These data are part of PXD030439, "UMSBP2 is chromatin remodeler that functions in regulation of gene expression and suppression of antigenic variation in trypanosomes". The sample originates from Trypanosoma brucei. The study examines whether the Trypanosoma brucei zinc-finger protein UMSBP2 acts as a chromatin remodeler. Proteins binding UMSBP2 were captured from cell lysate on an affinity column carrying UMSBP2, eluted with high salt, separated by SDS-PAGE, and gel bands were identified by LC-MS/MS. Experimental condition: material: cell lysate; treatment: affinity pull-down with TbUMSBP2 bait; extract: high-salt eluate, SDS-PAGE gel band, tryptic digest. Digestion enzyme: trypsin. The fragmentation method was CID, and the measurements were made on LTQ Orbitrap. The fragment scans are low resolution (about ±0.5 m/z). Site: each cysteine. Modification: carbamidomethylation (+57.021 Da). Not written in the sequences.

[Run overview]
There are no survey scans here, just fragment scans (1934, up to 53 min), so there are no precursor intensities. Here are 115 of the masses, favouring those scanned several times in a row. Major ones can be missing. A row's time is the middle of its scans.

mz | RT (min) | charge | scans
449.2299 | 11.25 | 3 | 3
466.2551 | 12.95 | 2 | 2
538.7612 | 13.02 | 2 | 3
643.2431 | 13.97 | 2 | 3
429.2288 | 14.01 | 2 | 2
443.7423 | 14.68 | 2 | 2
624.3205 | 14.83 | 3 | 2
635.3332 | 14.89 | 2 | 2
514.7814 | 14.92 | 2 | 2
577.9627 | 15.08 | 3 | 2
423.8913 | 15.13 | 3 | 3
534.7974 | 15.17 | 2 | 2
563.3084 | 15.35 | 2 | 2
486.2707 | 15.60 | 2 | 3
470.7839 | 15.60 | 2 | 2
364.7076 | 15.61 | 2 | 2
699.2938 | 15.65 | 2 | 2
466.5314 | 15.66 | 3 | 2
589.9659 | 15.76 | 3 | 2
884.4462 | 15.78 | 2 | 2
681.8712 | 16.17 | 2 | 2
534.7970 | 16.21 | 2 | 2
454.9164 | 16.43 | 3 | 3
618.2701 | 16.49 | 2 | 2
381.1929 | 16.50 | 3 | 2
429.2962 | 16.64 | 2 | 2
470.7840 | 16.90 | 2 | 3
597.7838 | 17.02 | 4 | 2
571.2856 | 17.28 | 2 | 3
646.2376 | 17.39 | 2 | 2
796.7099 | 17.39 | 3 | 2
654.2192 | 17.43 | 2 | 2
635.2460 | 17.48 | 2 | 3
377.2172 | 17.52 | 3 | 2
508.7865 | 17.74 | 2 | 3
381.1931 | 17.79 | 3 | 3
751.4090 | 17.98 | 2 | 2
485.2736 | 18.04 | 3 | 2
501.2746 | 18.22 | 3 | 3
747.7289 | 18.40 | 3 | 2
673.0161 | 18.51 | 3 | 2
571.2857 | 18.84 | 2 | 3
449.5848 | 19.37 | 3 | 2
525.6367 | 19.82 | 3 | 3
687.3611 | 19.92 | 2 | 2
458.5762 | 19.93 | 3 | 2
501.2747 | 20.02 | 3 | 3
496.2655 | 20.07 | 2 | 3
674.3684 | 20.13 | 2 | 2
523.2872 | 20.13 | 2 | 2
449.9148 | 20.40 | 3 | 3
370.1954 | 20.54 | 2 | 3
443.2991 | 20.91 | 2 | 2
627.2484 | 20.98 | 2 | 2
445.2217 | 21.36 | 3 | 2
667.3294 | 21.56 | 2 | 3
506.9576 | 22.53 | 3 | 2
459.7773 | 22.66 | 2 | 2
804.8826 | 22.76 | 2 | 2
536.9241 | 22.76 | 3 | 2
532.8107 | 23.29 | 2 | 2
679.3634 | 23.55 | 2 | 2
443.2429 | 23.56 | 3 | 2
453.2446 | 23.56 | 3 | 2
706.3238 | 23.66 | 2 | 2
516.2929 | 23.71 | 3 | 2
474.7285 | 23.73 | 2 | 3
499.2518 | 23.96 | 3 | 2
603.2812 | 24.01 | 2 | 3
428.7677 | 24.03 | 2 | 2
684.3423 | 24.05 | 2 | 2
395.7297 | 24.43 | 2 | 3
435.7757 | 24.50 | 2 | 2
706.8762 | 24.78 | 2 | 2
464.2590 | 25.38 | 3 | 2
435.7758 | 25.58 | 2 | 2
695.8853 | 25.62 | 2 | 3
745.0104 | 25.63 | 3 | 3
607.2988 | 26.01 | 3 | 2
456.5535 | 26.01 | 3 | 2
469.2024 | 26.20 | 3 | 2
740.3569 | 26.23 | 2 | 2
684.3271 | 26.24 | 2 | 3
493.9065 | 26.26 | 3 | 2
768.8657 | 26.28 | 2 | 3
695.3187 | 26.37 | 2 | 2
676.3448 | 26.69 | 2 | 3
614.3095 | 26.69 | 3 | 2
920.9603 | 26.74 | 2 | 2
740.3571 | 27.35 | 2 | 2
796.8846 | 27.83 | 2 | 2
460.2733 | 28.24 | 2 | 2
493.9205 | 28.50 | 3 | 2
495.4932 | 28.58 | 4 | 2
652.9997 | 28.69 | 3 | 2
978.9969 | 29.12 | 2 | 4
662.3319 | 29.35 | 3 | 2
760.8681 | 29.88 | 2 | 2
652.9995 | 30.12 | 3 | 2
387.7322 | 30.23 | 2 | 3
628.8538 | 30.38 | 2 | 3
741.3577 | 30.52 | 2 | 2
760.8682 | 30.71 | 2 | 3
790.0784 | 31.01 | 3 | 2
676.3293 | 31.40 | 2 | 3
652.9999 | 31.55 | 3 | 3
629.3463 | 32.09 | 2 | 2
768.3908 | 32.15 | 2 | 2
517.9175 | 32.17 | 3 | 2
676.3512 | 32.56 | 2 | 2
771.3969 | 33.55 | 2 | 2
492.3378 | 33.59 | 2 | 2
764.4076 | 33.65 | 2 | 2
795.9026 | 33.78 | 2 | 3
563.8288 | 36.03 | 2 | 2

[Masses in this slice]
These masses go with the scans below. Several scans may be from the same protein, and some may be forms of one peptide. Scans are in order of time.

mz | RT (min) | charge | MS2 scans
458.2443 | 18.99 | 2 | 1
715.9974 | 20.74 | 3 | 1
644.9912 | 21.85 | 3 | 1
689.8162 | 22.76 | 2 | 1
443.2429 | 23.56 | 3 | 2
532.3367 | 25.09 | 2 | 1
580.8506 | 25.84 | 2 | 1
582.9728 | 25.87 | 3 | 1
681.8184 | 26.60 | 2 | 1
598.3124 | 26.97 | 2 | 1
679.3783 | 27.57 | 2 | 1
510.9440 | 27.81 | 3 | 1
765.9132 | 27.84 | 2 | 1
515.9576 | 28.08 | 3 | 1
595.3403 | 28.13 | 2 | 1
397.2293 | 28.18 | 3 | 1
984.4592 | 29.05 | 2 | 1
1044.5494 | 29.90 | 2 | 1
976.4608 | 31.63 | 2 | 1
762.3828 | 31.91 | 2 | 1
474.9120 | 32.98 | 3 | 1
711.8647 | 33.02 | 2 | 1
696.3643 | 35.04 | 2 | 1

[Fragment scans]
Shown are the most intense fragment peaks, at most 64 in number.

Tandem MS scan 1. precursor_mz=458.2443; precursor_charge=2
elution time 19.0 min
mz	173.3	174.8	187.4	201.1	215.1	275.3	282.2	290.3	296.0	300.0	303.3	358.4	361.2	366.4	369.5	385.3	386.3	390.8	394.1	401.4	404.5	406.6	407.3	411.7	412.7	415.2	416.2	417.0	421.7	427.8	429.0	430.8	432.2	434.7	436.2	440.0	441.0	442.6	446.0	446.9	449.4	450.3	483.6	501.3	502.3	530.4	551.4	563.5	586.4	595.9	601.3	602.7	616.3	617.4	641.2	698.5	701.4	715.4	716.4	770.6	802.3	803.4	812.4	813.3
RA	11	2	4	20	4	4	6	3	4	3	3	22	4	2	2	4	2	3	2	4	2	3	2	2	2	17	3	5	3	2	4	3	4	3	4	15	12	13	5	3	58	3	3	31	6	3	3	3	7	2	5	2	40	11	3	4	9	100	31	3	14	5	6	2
Matched peaks:
275.3 y2
501.3 y4
616.3 y5
715.4 y6
358.4 y6^2
802.3 y7
201.1 b2
415.2 b4
282.2 b3-H2O
173.3 a2
449.4 parent-H2O^2
416.2 b4 iso1
502.3 y4 iso1
617.4 y5 iso1
716.4 y6 iso1
803.4 y7 iso1
Likeliest peptide: LSVDPEQK
Posterior probability: 0.99

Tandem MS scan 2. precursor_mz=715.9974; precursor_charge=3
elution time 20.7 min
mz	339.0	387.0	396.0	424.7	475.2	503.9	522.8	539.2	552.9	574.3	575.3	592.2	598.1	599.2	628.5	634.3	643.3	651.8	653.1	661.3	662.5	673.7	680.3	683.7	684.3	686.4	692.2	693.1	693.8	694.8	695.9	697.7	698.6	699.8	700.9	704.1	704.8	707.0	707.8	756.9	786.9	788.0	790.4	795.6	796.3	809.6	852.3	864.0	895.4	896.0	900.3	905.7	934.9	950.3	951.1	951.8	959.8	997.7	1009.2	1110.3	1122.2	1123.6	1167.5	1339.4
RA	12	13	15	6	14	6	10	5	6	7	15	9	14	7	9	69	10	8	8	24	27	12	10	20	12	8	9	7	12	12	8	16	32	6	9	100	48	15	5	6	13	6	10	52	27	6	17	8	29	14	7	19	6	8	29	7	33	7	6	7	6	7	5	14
Matched peaks:
475.2 y3
574.3 y4
661.3 y5
790.4 y6
396.0 y6^2
503.9 y8^2
598.1 y10^2
662.5 y11^2
795.6 y13^2
852.3 y14^2
895.4 y15^2
959.8 y16^2
1009.2 y17^2
643.3 y5-H2O
539.2 b5-H2O
1123.6 b10-NH3
Likeliest peptide: EVQSLHEETSTDESVYHR
Posterior probability: 0.99

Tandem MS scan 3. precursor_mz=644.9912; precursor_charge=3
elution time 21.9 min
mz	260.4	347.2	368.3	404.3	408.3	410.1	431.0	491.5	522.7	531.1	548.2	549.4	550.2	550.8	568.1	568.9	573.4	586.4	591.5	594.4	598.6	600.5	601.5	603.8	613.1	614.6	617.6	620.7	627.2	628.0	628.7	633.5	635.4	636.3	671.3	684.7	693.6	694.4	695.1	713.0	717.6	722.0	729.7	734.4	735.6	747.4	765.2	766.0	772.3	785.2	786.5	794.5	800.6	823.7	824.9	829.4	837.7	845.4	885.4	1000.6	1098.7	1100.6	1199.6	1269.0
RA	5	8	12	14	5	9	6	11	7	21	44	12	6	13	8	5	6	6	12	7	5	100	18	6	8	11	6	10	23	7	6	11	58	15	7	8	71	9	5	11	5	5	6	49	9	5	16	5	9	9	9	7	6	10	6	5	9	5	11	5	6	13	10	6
Matched peaks:
260.4 y2
347.2 y3
404.3 y4
548.2 y6
635.4 y7
734.4 y8
586.4 b7
786.5 b9
1100.6 b12
550.8 b12^2
1199.6 b13
600.5 b13^2
693.6 b15^2
722.0 b16^2
765.2 b17^2
837.7 b19^2
591.5 b13-H2O^2
713.0 b16-H2O^2
885.4 b20-NH3^2 or b20-H2O^2
636.3 y7 iso1
735.6 y8 iso1
Likeliest peptide: GAEAADAAEKEGVVSGSGSLK
Posterior probability: 0.99

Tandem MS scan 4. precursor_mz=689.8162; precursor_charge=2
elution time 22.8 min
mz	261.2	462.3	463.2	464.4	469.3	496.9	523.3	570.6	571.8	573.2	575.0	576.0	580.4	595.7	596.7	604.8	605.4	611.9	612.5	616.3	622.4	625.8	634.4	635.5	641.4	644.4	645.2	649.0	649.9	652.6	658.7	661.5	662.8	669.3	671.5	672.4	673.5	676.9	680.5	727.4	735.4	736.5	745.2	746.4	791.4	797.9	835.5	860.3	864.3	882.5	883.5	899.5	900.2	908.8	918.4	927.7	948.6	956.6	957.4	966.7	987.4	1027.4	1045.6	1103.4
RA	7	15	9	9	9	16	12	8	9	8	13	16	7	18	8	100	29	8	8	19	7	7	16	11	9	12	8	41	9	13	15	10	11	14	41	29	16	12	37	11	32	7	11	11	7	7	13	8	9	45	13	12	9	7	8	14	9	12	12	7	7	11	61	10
Matched peaks:
462.3 y4
634.4 y6
735.4 y7
882.5 y8
1045.6 y9
523.3 y9^2
604.8 y10^2
661.5 y11^2
644.4 b5
745.2 b6
1103.4 b10
727.4 b6-H2O
899.5 b8-H2O
987.4 b9-NH3
469.3 a4
616.3 a5
680.5 parent-H2O^2
736.5 y7 iso1
883.5 y8 iso1
Likeliest peptide: GIYYM[+15.9949]TGDSVEK
Posterior probability: 0.99

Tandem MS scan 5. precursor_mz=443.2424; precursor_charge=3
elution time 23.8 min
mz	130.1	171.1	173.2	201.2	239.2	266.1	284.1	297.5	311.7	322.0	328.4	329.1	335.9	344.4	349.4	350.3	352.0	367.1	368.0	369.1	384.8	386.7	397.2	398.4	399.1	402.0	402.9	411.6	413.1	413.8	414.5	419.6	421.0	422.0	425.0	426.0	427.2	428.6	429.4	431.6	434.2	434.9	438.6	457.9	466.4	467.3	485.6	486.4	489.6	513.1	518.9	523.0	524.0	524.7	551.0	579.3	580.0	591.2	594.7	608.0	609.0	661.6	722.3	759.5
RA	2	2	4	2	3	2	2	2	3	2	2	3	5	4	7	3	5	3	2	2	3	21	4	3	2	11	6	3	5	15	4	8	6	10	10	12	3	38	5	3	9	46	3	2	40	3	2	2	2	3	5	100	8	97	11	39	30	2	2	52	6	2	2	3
Matched peaks:
402.0 y7^2
466.4 y8^2
523.0 y9^2
579.3 y10^2
386.7 y10^3
608.0 y11^2
397.2 b4
413.8 b8^2
Likeliest peptide: LGILEDANNRGR
Posterior probability: 0.99

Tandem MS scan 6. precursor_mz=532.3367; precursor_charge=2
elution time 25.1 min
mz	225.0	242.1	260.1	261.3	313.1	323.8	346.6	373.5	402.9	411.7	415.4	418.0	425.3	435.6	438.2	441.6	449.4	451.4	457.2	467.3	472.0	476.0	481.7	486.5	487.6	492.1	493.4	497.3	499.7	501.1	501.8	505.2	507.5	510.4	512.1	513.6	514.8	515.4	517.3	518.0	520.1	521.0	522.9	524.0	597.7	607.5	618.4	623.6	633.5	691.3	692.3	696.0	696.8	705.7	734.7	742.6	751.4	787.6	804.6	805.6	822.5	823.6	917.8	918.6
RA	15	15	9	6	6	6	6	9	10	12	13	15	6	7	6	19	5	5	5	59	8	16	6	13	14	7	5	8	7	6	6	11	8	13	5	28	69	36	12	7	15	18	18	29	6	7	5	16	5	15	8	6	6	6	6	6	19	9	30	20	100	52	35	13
Matched peaks:
260.1 y2
373.5 y3
486.5 y4
623.6 y5
751.4 y6
822.5 y7
476.0 y8^2
242.1 b2
691.3 b6
804.6 b7
917.8 b8
734.7 y6-NH3
787.6 b7-NH3
692.3 b6 iso1
805.6 b7 iso1
823.6 y7 iso1
918.6 b8 iso1
Likeliest peptide: LQAQHLLLK
Posterior probability: 0.99

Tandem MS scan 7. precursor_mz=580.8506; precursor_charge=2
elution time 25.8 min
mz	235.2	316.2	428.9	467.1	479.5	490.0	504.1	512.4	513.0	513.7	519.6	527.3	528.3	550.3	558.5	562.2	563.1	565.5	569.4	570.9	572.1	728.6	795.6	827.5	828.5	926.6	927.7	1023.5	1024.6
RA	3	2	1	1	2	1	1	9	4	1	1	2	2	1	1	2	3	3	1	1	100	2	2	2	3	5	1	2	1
Matched peaks:
728.6 y6
926.6 y8
512.4 y9^2
235.2 b2
572.1 parent-H2O^2
927.7 y8 iso1
Likeliest peptide: HPVVQQLLAR
Posterior probability: 0.90

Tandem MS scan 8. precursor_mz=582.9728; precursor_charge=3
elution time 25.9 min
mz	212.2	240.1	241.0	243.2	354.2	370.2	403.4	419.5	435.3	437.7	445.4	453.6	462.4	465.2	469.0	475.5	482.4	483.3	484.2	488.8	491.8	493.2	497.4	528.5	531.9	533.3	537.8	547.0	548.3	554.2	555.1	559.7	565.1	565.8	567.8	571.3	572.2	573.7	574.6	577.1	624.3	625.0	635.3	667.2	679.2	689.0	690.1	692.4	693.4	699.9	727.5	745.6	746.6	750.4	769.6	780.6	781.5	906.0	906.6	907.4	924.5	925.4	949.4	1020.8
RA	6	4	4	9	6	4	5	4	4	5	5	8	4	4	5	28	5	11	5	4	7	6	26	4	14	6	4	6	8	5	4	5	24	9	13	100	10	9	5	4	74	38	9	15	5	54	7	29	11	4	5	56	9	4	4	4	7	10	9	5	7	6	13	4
Matched peaks:
548.3 y5
635.3 y6
692.4 y7
403.4 y8^2
949.4 y10
475.5 y10^2
531.9 y11^2
624.3 y13^2
689.0 y14^2
745.6 y15^2
497.4 y15^3
571.3 b5
240.1 b2-H2O
354.2 b3-NH3
483.3 b4-NH3
554.2 b5-NH3
667.2 b6-H2O
781.5 b7-NH3
924.5 b9-H2O
484.2 b4-NH3 iso1
572.2 b5 iso1
693.4 y7 iso1
Likeliest peptide: QELEANLGSLGSSGTKR
Posterior probability: 0.99

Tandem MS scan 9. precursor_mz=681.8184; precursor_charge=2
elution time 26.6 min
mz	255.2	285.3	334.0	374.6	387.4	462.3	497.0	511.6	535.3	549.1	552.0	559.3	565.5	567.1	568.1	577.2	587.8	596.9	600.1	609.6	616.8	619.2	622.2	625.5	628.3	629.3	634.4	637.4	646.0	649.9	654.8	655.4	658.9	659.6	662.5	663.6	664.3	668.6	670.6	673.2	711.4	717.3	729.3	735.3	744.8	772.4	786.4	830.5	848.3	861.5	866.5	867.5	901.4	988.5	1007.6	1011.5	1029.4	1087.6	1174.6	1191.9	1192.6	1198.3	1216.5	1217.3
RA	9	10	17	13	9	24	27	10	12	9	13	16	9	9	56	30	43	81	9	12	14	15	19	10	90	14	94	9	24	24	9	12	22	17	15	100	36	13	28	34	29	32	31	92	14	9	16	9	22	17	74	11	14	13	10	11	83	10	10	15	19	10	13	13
Compared with scan 4, this peptide measures about 16.00 Da lighter. The peaks in common include that scan's y4, y6 and y7. Shifted by that mass: that scan's b5 to 628.3, b6 to 729.3, b10 to 1087.6, y8 to 866.5, y9 to 1029.4.
Matched peaks:
462.3 y4
577.2 y5
634.4 y6
735.3 y7
866.5 y8
1029.4 y9
1192.6 y10
596.9 y10^2
497.0 b4
628.3 b5
729.3 b6
786.4 b7
901.4 b8
988.5 b9
1087.6 b10
1216.5 b11
559.3 y5-H2O
711.4 b6-H2O
673.2 parent-H2O^2
629.3 b5 iso1
867.5 y8 iso1
Likeliest peptide: GIYYMTGDSVEK
Posterior probability: 0.99

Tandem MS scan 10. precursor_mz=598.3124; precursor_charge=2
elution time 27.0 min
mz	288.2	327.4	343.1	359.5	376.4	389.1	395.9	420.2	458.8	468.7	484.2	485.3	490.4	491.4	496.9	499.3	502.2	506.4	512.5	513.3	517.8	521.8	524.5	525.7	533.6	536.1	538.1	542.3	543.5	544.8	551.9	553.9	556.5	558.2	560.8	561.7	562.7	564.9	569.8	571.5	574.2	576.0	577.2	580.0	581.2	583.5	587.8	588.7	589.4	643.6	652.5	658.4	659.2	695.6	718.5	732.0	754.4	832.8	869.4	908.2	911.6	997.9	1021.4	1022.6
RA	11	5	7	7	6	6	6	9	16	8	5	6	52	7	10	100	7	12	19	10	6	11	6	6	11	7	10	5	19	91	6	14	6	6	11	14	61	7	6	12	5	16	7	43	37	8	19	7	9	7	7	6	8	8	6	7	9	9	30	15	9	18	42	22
Matched peaks:
288.2 y2
506.4 y4
754.4 y6
869.4 y7
499.3 y8^2
327.4 b3
908.2 b8
1021.4 b9
490.4 y8-H2O^2
Likeliest peptide: VVQDFTM[+15.9949]AIR
Posterior probability: 0.99

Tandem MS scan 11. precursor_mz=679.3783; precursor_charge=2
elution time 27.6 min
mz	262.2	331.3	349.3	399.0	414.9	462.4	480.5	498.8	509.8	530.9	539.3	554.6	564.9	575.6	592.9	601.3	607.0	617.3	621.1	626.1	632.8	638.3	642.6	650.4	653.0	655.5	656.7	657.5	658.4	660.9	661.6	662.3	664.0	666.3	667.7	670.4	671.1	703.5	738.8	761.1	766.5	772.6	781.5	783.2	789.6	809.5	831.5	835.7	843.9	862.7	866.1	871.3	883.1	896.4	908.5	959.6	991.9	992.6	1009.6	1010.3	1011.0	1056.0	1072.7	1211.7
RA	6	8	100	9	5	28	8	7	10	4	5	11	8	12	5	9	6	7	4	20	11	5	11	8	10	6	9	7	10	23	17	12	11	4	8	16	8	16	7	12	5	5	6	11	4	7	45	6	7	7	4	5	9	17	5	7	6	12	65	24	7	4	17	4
Matched peaks:
262.2 y2
349.3 y3
462.4 y4
575.6 y5
703.5 y6
831.5 y7
959.6 y8
480.5 y8^2
1072.7 y9
601.3 y10^2
655.5 b6
896.4 b8
1009.6 b9
331.3 y3-H2O
638.3 b6-NH3
766.5 b7-NH3
992.6 b9-NH3
670.4 parent-H2O^2
Likeliest peptide: GVELQQQLISSR
Posterior probability: 0.99

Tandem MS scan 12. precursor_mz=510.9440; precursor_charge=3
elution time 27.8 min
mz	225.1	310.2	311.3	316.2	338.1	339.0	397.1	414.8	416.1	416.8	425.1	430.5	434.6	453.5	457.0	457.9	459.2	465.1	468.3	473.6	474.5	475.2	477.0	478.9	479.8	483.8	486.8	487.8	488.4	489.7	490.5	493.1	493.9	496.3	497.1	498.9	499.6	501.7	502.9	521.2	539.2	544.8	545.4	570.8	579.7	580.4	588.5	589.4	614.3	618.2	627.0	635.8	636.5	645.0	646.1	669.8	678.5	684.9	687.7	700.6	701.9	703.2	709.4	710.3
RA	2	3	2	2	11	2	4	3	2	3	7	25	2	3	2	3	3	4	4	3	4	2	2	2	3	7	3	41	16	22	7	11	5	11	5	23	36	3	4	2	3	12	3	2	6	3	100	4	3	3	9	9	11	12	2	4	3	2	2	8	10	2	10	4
Matched peaks:
487.8 y9^2
544.8 y10^2
588.5 y11^2
645.0 y12^2
430.5 y12^3
614.3 b6
338.1 b3-H2O
Likeliest peptide: ELISNGSDALDKIR
Posterior probability: 0.99

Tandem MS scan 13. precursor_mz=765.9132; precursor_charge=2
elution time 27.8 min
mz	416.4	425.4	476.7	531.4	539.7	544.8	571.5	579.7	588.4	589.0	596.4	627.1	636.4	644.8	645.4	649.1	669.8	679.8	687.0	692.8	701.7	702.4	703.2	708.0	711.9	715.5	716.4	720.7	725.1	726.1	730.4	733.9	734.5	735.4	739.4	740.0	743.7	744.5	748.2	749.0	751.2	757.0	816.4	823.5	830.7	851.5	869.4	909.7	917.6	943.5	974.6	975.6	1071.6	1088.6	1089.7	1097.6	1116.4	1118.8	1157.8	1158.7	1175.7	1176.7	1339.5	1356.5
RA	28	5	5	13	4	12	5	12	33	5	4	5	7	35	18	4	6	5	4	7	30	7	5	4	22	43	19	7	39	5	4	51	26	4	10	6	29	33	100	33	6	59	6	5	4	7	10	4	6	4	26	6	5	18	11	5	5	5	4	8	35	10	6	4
The same neutral mass as scan 12, at another charge and at about the same time. Shared peaks include that scan's y10^2, y11^2 and y12^2.
Matched peaks:
416.4 y3
531.4 y4
715.5 y6
830.7 y7
917.6 y8
974.6 y9
1088.6 y10
544.8 y10^2
1175.7 y11
588.4 y11^2
644.8 y12^2
701.7 y13^2
816.4 b8
1071.6 y10-NH3
1158.7 y11-NH3
425.4 b4-H2O
596.4 b6-H2O
869.4 b9-H2O
1097.6 b11-H2O
757.0 parent-H2O^2
716.4 y6 iso1
975.6 y9 iso1
1089.7 y10 iso1
1176.7 y11 iso1
Likeliest peptide: ELISNGSDALDKIR
Posterior probability: 0.99

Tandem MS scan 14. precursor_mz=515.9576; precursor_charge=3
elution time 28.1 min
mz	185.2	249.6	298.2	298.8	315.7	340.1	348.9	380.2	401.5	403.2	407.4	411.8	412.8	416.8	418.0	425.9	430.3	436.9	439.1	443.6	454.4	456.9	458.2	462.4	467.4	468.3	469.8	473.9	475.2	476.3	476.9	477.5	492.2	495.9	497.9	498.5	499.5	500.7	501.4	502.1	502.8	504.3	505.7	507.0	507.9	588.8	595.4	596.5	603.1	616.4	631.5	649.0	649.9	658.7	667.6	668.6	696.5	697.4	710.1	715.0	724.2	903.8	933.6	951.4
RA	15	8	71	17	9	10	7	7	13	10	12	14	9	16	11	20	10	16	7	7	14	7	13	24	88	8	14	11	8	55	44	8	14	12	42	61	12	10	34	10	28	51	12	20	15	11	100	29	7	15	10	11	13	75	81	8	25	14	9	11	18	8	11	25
Matched peaks:
401.5 y3
498.5 y4
249.6 y4^2
595.4 y5
298.2 y5^2
696.5 y6
348.9 y6^2
603.1 y10^2
667.6 y11^2
724.2 y12^2
616.4 b5
425.9 b7^2
951.4 b8
476.3 b8^2
458.2 b12^3
456.9 y8-H2O^2
416.8 b7-H2O^2
467.4 b8-H2O^2
185.2 a2
499.5 y4 iso1
596.5 y5 iso1
697.4 y6 iso1
Likeliest peptide: VIEHHSFTPPLLR
Posterior probability: 0.99

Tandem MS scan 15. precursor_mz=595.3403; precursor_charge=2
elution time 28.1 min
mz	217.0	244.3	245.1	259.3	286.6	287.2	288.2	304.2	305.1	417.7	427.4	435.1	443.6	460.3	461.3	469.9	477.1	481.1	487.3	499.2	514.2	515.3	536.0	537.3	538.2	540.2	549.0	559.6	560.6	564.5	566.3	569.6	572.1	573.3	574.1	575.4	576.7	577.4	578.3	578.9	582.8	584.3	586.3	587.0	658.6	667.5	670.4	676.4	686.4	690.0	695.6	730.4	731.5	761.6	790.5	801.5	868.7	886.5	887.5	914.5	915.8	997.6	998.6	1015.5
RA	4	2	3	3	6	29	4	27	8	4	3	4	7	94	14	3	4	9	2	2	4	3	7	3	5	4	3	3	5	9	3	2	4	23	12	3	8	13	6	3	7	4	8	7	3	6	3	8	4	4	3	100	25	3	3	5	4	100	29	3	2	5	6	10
Matched peaks:
460.3 y4
575.4 y5
676.4 y6
886.5 y8
304.2 b2
730.4 b6
801.5 b7
914.5 b8
1015.5 b9
287.2 b2-NH3
997.6 b9-H2O
586.3 parent-H2O^2
461.3 y4 iso1
731.5 b6 iso1
887.5 y8 iso1
Likeliest peptide: FRPLTDALTR
Posterior probability: 0.99

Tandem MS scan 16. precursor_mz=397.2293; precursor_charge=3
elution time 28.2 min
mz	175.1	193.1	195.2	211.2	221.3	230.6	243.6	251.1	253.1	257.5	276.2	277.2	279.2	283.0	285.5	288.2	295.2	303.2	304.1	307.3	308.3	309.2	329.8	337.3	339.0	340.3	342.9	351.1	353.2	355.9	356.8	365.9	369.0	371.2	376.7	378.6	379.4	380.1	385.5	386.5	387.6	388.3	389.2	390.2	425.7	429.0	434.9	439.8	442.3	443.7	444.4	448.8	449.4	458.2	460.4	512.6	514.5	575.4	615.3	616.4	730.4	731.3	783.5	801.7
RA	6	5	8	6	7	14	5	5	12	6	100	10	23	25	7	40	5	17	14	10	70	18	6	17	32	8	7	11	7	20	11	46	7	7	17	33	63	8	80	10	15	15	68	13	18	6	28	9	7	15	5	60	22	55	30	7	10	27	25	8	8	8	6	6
Same neutral mass as scan 15, in a different charge state and at about the same time. The peaks in common include scan 15's b6, y4 and y5.
Matched peaks:
175.1 y1
276.2 y2
389.2 y3
195.2 y3^2
460.4 y4
230.6 y4^2
575.4 y5
288.2 y5^2
339.0 y6^2
443.7 y8^2
514.5 b4
615.3 b5
308.3 b5^2
730.4 b6
365.9 b6^2
458.2 b8^2
371.2 y3-H2O
442.3 y4-H2O
279.2 y5-H2O^2
329.8 y6-H2O^2
434.9 y8-H2O^2
783.5 b7-H2O
448.8 b8-H2O^2
390.2 y3 iso1
616.4 b5 iso1
Likeliest peptide: FRPLTDALTR
Posterior probability: 0.99

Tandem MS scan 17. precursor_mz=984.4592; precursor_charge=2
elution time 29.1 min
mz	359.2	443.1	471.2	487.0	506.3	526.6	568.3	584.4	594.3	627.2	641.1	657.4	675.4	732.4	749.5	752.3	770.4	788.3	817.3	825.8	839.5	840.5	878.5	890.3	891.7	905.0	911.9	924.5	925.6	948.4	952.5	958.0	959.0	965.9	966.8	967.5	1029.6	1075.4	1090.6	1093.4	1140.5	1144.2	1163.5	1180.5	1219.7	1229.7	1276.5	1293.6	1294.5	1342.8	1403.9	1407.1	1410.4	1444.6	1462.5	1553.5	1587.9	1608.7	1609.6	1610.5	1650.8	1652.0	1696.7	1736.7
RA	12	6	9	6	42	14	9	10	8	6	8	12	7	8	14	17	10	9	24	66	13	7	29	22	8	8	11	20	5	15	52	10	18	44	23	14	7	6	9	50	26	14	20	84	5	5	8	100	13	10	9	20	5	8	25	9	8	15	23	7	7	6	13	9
Matched peaks:
359.2 y3
506.3 y4
749.5 y6
878.5 y7
1093.4 y9
1180.5 y10
1293.6 y11
1650.8 y14
825.8 y14^2
890.3 y15^2
675.4 b6
788.3 b7
1090.6 b10
1219.7 b11
1462.5 b13
1609.6 b14
1696.7 b15
732.4 y6-NH3
1075.4 y9-H2O
1163.5 y10-NH3
1276.5 y11-NH3
657.4 b6-H2O
770.4 b7-H2O
1444.6 b13-H2O
1294.5 y11 iso1
1610.5 b14 iso1
Likeliest peptide: TSEPFILSSQENEM[+15.9949]SPR
Posterior probability: 0.99

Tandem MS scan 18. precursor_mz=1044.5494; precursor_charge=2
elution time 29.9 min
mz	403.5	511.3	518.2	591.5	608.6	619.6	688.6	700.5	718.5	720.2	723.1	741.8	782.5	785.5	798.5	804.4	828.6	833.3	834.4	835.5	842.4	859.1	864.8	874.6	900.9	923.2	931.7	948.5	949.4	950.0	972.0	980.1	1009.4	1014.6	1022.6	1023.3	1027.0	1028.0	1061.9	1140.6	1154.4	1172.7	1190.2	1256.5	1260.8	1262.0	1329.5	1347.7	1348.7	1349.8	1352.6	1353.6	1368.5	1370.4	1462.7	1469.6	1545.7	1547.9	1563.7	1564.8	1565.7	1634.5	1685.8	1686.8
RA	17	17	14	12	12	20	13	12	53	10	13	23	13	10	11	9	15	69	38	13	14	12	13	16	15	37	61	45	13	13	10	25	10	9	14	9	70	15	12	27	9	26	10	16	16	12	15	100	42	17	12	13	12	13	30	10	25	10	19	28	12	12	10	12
Matched peaks:
403.5 y3
518.2 y4
619.6 y5
718.5 y6
833.3 y7
948.5 y8
1260.8 y11
1347.7 y12
1462.7 y13
1563.7 y14
782.5 y14^2
874.6 y16^2
931.7 y17^2
828.6 b8
1140.6 b11
1469.6 b14
1685.8 b16
700.5 y6-H2O
1545.7 y14-H2O
608.6 b6-H2O
1009.4 b10-H2O
1352.6 b13-H2O
834.4 y7 iso1
949.4 y8 iso1
1348.7 y12 iso1
1686.8 b16 iso1
Likeliest peptide: LINIATDSAQLDDVTDKQK
Posterior probability: 0.99

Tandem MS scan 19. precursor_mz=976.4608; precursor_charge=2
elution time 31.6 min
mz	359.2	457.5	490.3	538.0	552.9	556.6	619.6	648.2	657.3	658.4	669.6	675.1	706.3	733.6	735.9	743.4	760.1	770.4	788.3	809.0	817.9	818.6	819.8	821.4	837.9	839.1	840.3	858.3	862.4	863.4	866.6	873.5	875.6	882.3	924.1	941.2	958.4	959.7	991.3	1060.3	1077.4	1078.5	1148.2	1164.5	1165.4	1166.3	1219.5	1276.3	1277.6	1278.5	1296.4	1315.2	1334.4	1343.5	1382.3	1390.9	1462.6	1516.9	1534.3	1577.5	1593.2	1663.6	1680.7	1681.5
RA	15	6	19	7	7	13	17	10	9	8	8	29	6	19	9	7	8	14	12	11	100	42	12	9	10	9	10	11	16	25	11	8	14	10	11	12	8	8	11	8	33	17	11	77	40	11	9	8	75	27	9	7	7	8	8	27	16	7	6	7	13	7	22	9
Relative to scan 17, this peptide measures about 16.00 Da lighter. Recurring here: scan 17's b7, b11, b13 and y3. Shifted by that mass: scan 17's b15 to 1680.7, y4 to 490.3, y7 to 862.4, y9 to 1077.4, y10 to 1164.5.
Matched peaks:
359.2 y3
490.3 y4
862.4 y7
1077.4 y9
1164.5 y10
1277.6 y11
1390.9 y12
817.9 y14^2
788.3 b7
875.6 b8
1219.5 b11
1462.6 b13
1680.7 b15
1060.3 y9-NH3
873.5 y15-H2O^2
657.3 b6-H2O
770.4 b7-H2O
1663.6 b15-NH3
1078.5 y9 iso1
1165.4 y10 iso1
1278.5 y11 iso1
1681.5 b15 iso1
Likeliest peptide: TSEPFILSSQENEMSPR
Posterior probability: 0.99

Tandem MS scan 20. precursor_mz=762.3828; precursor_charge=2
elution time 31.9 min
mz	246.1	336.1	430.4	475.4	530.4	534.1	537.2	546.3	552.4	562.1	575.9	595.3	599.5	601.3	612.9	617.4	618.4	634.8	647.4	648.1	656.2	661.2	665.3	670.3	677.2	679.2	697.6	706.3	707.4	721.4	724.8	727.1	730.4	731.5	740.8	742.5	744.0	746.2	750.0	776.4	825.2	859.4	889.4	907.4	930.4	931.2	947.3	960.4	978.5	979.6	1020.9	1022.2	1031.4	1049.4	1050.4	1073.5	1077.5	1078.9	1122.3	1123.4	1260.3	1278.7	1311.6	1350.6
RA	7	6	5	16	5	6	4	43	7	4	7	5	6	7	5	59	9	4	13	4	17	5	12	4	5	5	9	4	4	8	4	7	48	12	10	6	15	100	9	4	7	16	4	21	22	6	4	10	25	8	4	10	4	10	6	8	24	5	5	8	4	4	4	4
Matched peaks:
246.1 y2
475.4 y4
546.3 y5
617.4 y6
730.4 y7
859.4 y8
930.4 y9
1077.5 y10
612.9 y11^2
1311.6 y12
656.2 y12^2
665.3 b6
907.4 b8
978.5 b9
1049.4 b10
1278.7 b12
776.4 b7-H2O
889.4 b8-H2O
960.4 b9-H2O
1031.4 b10-H2O
647.4 b6-H2O or y12-H2O^2
618.4 y6 iso1
731.5 y7 iso1
979.6 b9 iso1
1050.4 b10 iso1
Likeliest peptide: VLSM[+15.9949]FAEIAANDAR
Posterior probability: 0.99

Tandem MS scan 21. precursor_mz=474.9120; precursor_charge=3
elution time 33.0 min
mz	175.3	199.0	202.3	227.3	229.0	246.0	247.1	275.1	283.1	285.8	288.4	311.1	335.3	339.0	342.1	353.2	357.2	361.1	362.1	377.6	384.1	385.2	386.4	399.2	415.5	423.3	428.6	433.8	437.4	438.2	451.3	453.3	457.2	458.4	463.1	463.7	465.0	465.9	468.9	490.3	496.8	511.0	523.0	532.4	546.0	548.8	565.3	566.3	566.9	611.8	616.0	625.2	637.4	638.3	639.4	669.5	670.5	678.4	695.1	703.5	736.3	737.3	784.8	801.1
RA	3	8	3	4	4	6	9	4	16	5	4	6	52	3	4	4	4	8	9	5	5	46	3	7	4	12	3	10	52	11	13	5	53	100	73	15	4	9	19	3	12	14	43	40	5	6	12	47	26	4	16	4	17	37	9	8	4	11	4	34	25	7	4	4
Matched peaks:
175.3 y1
288.4 y2
385.2 y3
532.4 y4
669.5 y5
335.3 y5^2
458.4 y7^2
523.0 y8^2
566.3 y9^2
275.1 b2-NH3
361.1 b3-H2O
362.1 b3-NH3
736.3 b6-H2O
437.4 b7-H2O^2
511.0 b8-H2O^2
616.0 b10-H2O^2
468.9 parent-H2O^3
386.4 y3 iso1
670.5 y5 iso1
Likeliest peptide: QYSEFVHFPIR
Posterior probability: 0.99

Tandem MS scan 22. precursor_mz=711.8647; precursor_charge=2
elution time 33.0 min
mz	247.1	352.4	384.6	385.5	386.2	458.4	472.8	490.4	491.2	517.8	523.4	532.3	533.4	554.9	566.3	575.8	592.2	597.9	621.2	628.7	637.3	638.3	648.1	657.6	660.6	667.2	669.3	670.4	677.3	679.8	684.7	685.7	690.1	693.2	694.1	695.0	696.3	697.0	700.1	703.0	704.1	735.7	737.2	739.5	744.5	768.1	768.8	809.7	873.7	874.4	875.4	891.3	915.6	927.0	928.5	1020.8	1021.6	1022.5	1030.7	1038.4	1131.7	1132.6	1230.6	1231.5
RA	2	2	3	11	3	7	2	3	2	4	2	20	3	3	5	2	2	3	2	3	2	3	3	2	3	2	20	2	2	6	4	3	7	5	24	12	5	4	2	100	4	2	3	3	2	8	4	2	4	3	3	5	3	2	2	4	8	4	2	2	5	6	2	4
The same neutral mass as scan 21, in a different charge state and at about the same time. Recurring here: scan 21's y3, y4, y5, y7^2 and y9^2.
Matched peaks:
385.5 y3
532.3 y4
669.3 y5
915.6 y7
458.4 y7^2
1131.7 y9
566.3 y9^2
891.3 b7
1038.4 b8
637.3 b5-H2O
638.3 b5-NH3
874.4 b7-NH3
1230.6 b10-H2O
1231.5 b10-NH3
703.0 parent-H2O^2
533.4 y4 iso1
670.4 y5 iso1
Likeliest peptide: QYSEFVHFPIR
Posterior probability: 0.99

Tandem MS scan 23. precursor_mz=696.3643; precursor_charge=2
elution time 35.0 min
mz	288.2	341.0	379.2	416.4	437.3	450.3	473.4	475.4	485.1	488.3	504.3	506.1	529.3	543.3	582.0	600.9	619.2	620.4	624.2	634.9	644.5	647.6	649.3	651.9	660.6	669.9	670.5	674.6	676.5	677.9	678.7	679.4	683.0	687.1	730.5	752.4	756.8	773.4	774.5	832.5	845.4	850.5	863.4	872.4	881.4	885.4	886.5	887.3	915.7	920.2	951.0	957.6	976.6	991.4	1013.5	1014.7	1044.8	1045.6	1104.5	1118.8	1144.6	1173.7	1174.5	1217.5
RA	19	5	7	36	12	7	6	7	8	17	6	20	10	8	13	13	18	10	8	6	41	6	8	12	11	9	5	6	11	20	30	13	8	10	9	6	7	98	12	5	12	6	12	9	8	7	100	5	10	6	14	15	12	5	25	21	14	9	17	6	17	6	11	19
Matched peaks:
288.2 y2
416.4 y3
529.3 y4
644.5 y5
773.4 y6
886.5 y7
957.6 y8
1044.8 y9
1173.7 y10
506.1 b5
619.2 b6
863.4 b8
976.6 b9
1104.5 b10
1217.5 b11
488.3 b5-H2O
845.4 b8-H2O
774.5 y6 iso1
887.3 y7 iso1
Likeliest peptide: AFESAIEDLQIR
Posterior probability: 0.99

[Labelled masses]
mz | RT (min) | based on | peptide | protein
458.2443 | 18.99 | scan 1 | LSVDPEQK | Lipophosphoglycan biosynthetic protein, putative (Q57W94)
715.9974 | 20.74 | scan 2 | EVQSLHEETSTDESVYHR | C2H2-type domain-containing protein (Q38BY1)
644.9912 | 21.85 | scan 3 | GAEAADAAEKEGVVSGSGSLK | C2H2-type domain-containing protein (Q38BY1)
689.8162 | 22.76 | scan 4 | GIYYM[+15.9949]TGDSVEK | Lipophosphoglycan biosynthetic protein, putative (Q57W94)
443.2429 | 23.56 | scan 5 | LGILEDANNRGR | Lipophosphoglycan biosynthetic protein, putative (Q57W94)
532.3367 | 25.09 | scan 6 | LQAQHLLLK | C2H2-type domain-containing protein (Q38BY1)
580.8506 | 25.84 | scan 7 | HPVVQQLLAR | Lipophosphoglycan biosynthetic protein, putative (Q57W94)
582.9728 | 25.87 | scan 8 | QELEANLGSLGSSGTKR | Lipophosphoglycan biosynthetic protein, putative (Q57W94)
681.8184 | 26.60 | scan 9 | GIYYMTGDSVEK | Lipophosphoglycan biosynthetic protein, putative (Q57W94)
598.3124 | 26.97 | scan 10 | VVQDFTM[+15.9949]AIR | C2H2-type domain-containing protein (Q38BY1)
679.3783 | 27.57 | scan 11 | GVELQQQLISSR | C2H2-type domain-containing protein (Q38BY1)
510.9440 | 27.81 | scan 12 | ELISNGSDALDKIR | Lipophosphoglycan biosynthetic protein, putative (Q57W94)
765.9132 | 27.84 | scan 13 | ELISNGSDALDKIR | Lipophosphoglycan biosynthetic protein, putative (Q57W94)
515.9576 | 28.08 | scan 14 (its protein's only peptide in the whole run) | VIEHHSFTPPLLR | Lectin, putative (Q385Z7) (rests on one peptide)
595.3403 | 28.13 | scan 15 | FRPLTDALTR | Lipophosphoglycan biosynthetic protein, putative (Q57W94)
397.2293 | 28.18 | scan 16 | FRPLTDALTR | Lipophosphoglycan biosynthetic protein, putative (Q57W94)
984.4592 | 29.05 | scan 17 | TSEPFILSSQENEM[+15.9949]SPR | Lipophosphoglycan biosynthetic protein, putative (Q57W94)
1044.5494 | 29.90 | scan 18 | LINIATDSAQLDDVTDKQK | Lipophosphoglycan biosynthetic protein, putative (Q57W94)
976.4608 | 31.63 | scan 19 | TSEPFILSSQENEMSPR | Lipophosphoglycan biosynthetic protein, putative (Q57W94)
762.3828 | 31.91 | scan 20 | VLSM[+15.9949]FAEIAANDAR | Lipophosphoglycan biosynthetic protein, putative (Q57W94)
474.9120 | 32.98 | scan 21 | QYSEFVHFPIR | Lipophosphoglycan biosynthetic protein, putative (Q57W94)
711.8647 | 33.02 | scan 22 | QYSEFVHFPIR | Lipophosphoglycan biosynthetic protein, putative (Q57W94)
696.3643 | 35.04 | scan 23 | AFESAIEDLQIR | C2H2-type domain-containing protein (Q38BY1)

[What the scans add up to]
- Scans 1, 4, 5, 7, 8, 9, 12, 13, 15, 16, 17, 18, 19, 20, 21 and 22: 11 peptides of Lipophosphoglycan biosynthetic protein, putative (Tb03.28C22.1060, Q57W94). These scans cover residues 74-87, 111-118, 132-148, 242-252, 393-406, 450-461, 493-504, 544-562, 572-581, 598-614 and 642-651 of its 773 residues.
- Scans 2, 3, 6, 10, 11 and 23: 6 peptides of C2H2-type domain-containing protein (Tb10.70.5020, Q38BY1). These scans cover residues 235-246, 497-506, 557-583, 602-622 and 653-664 of its 740 residues.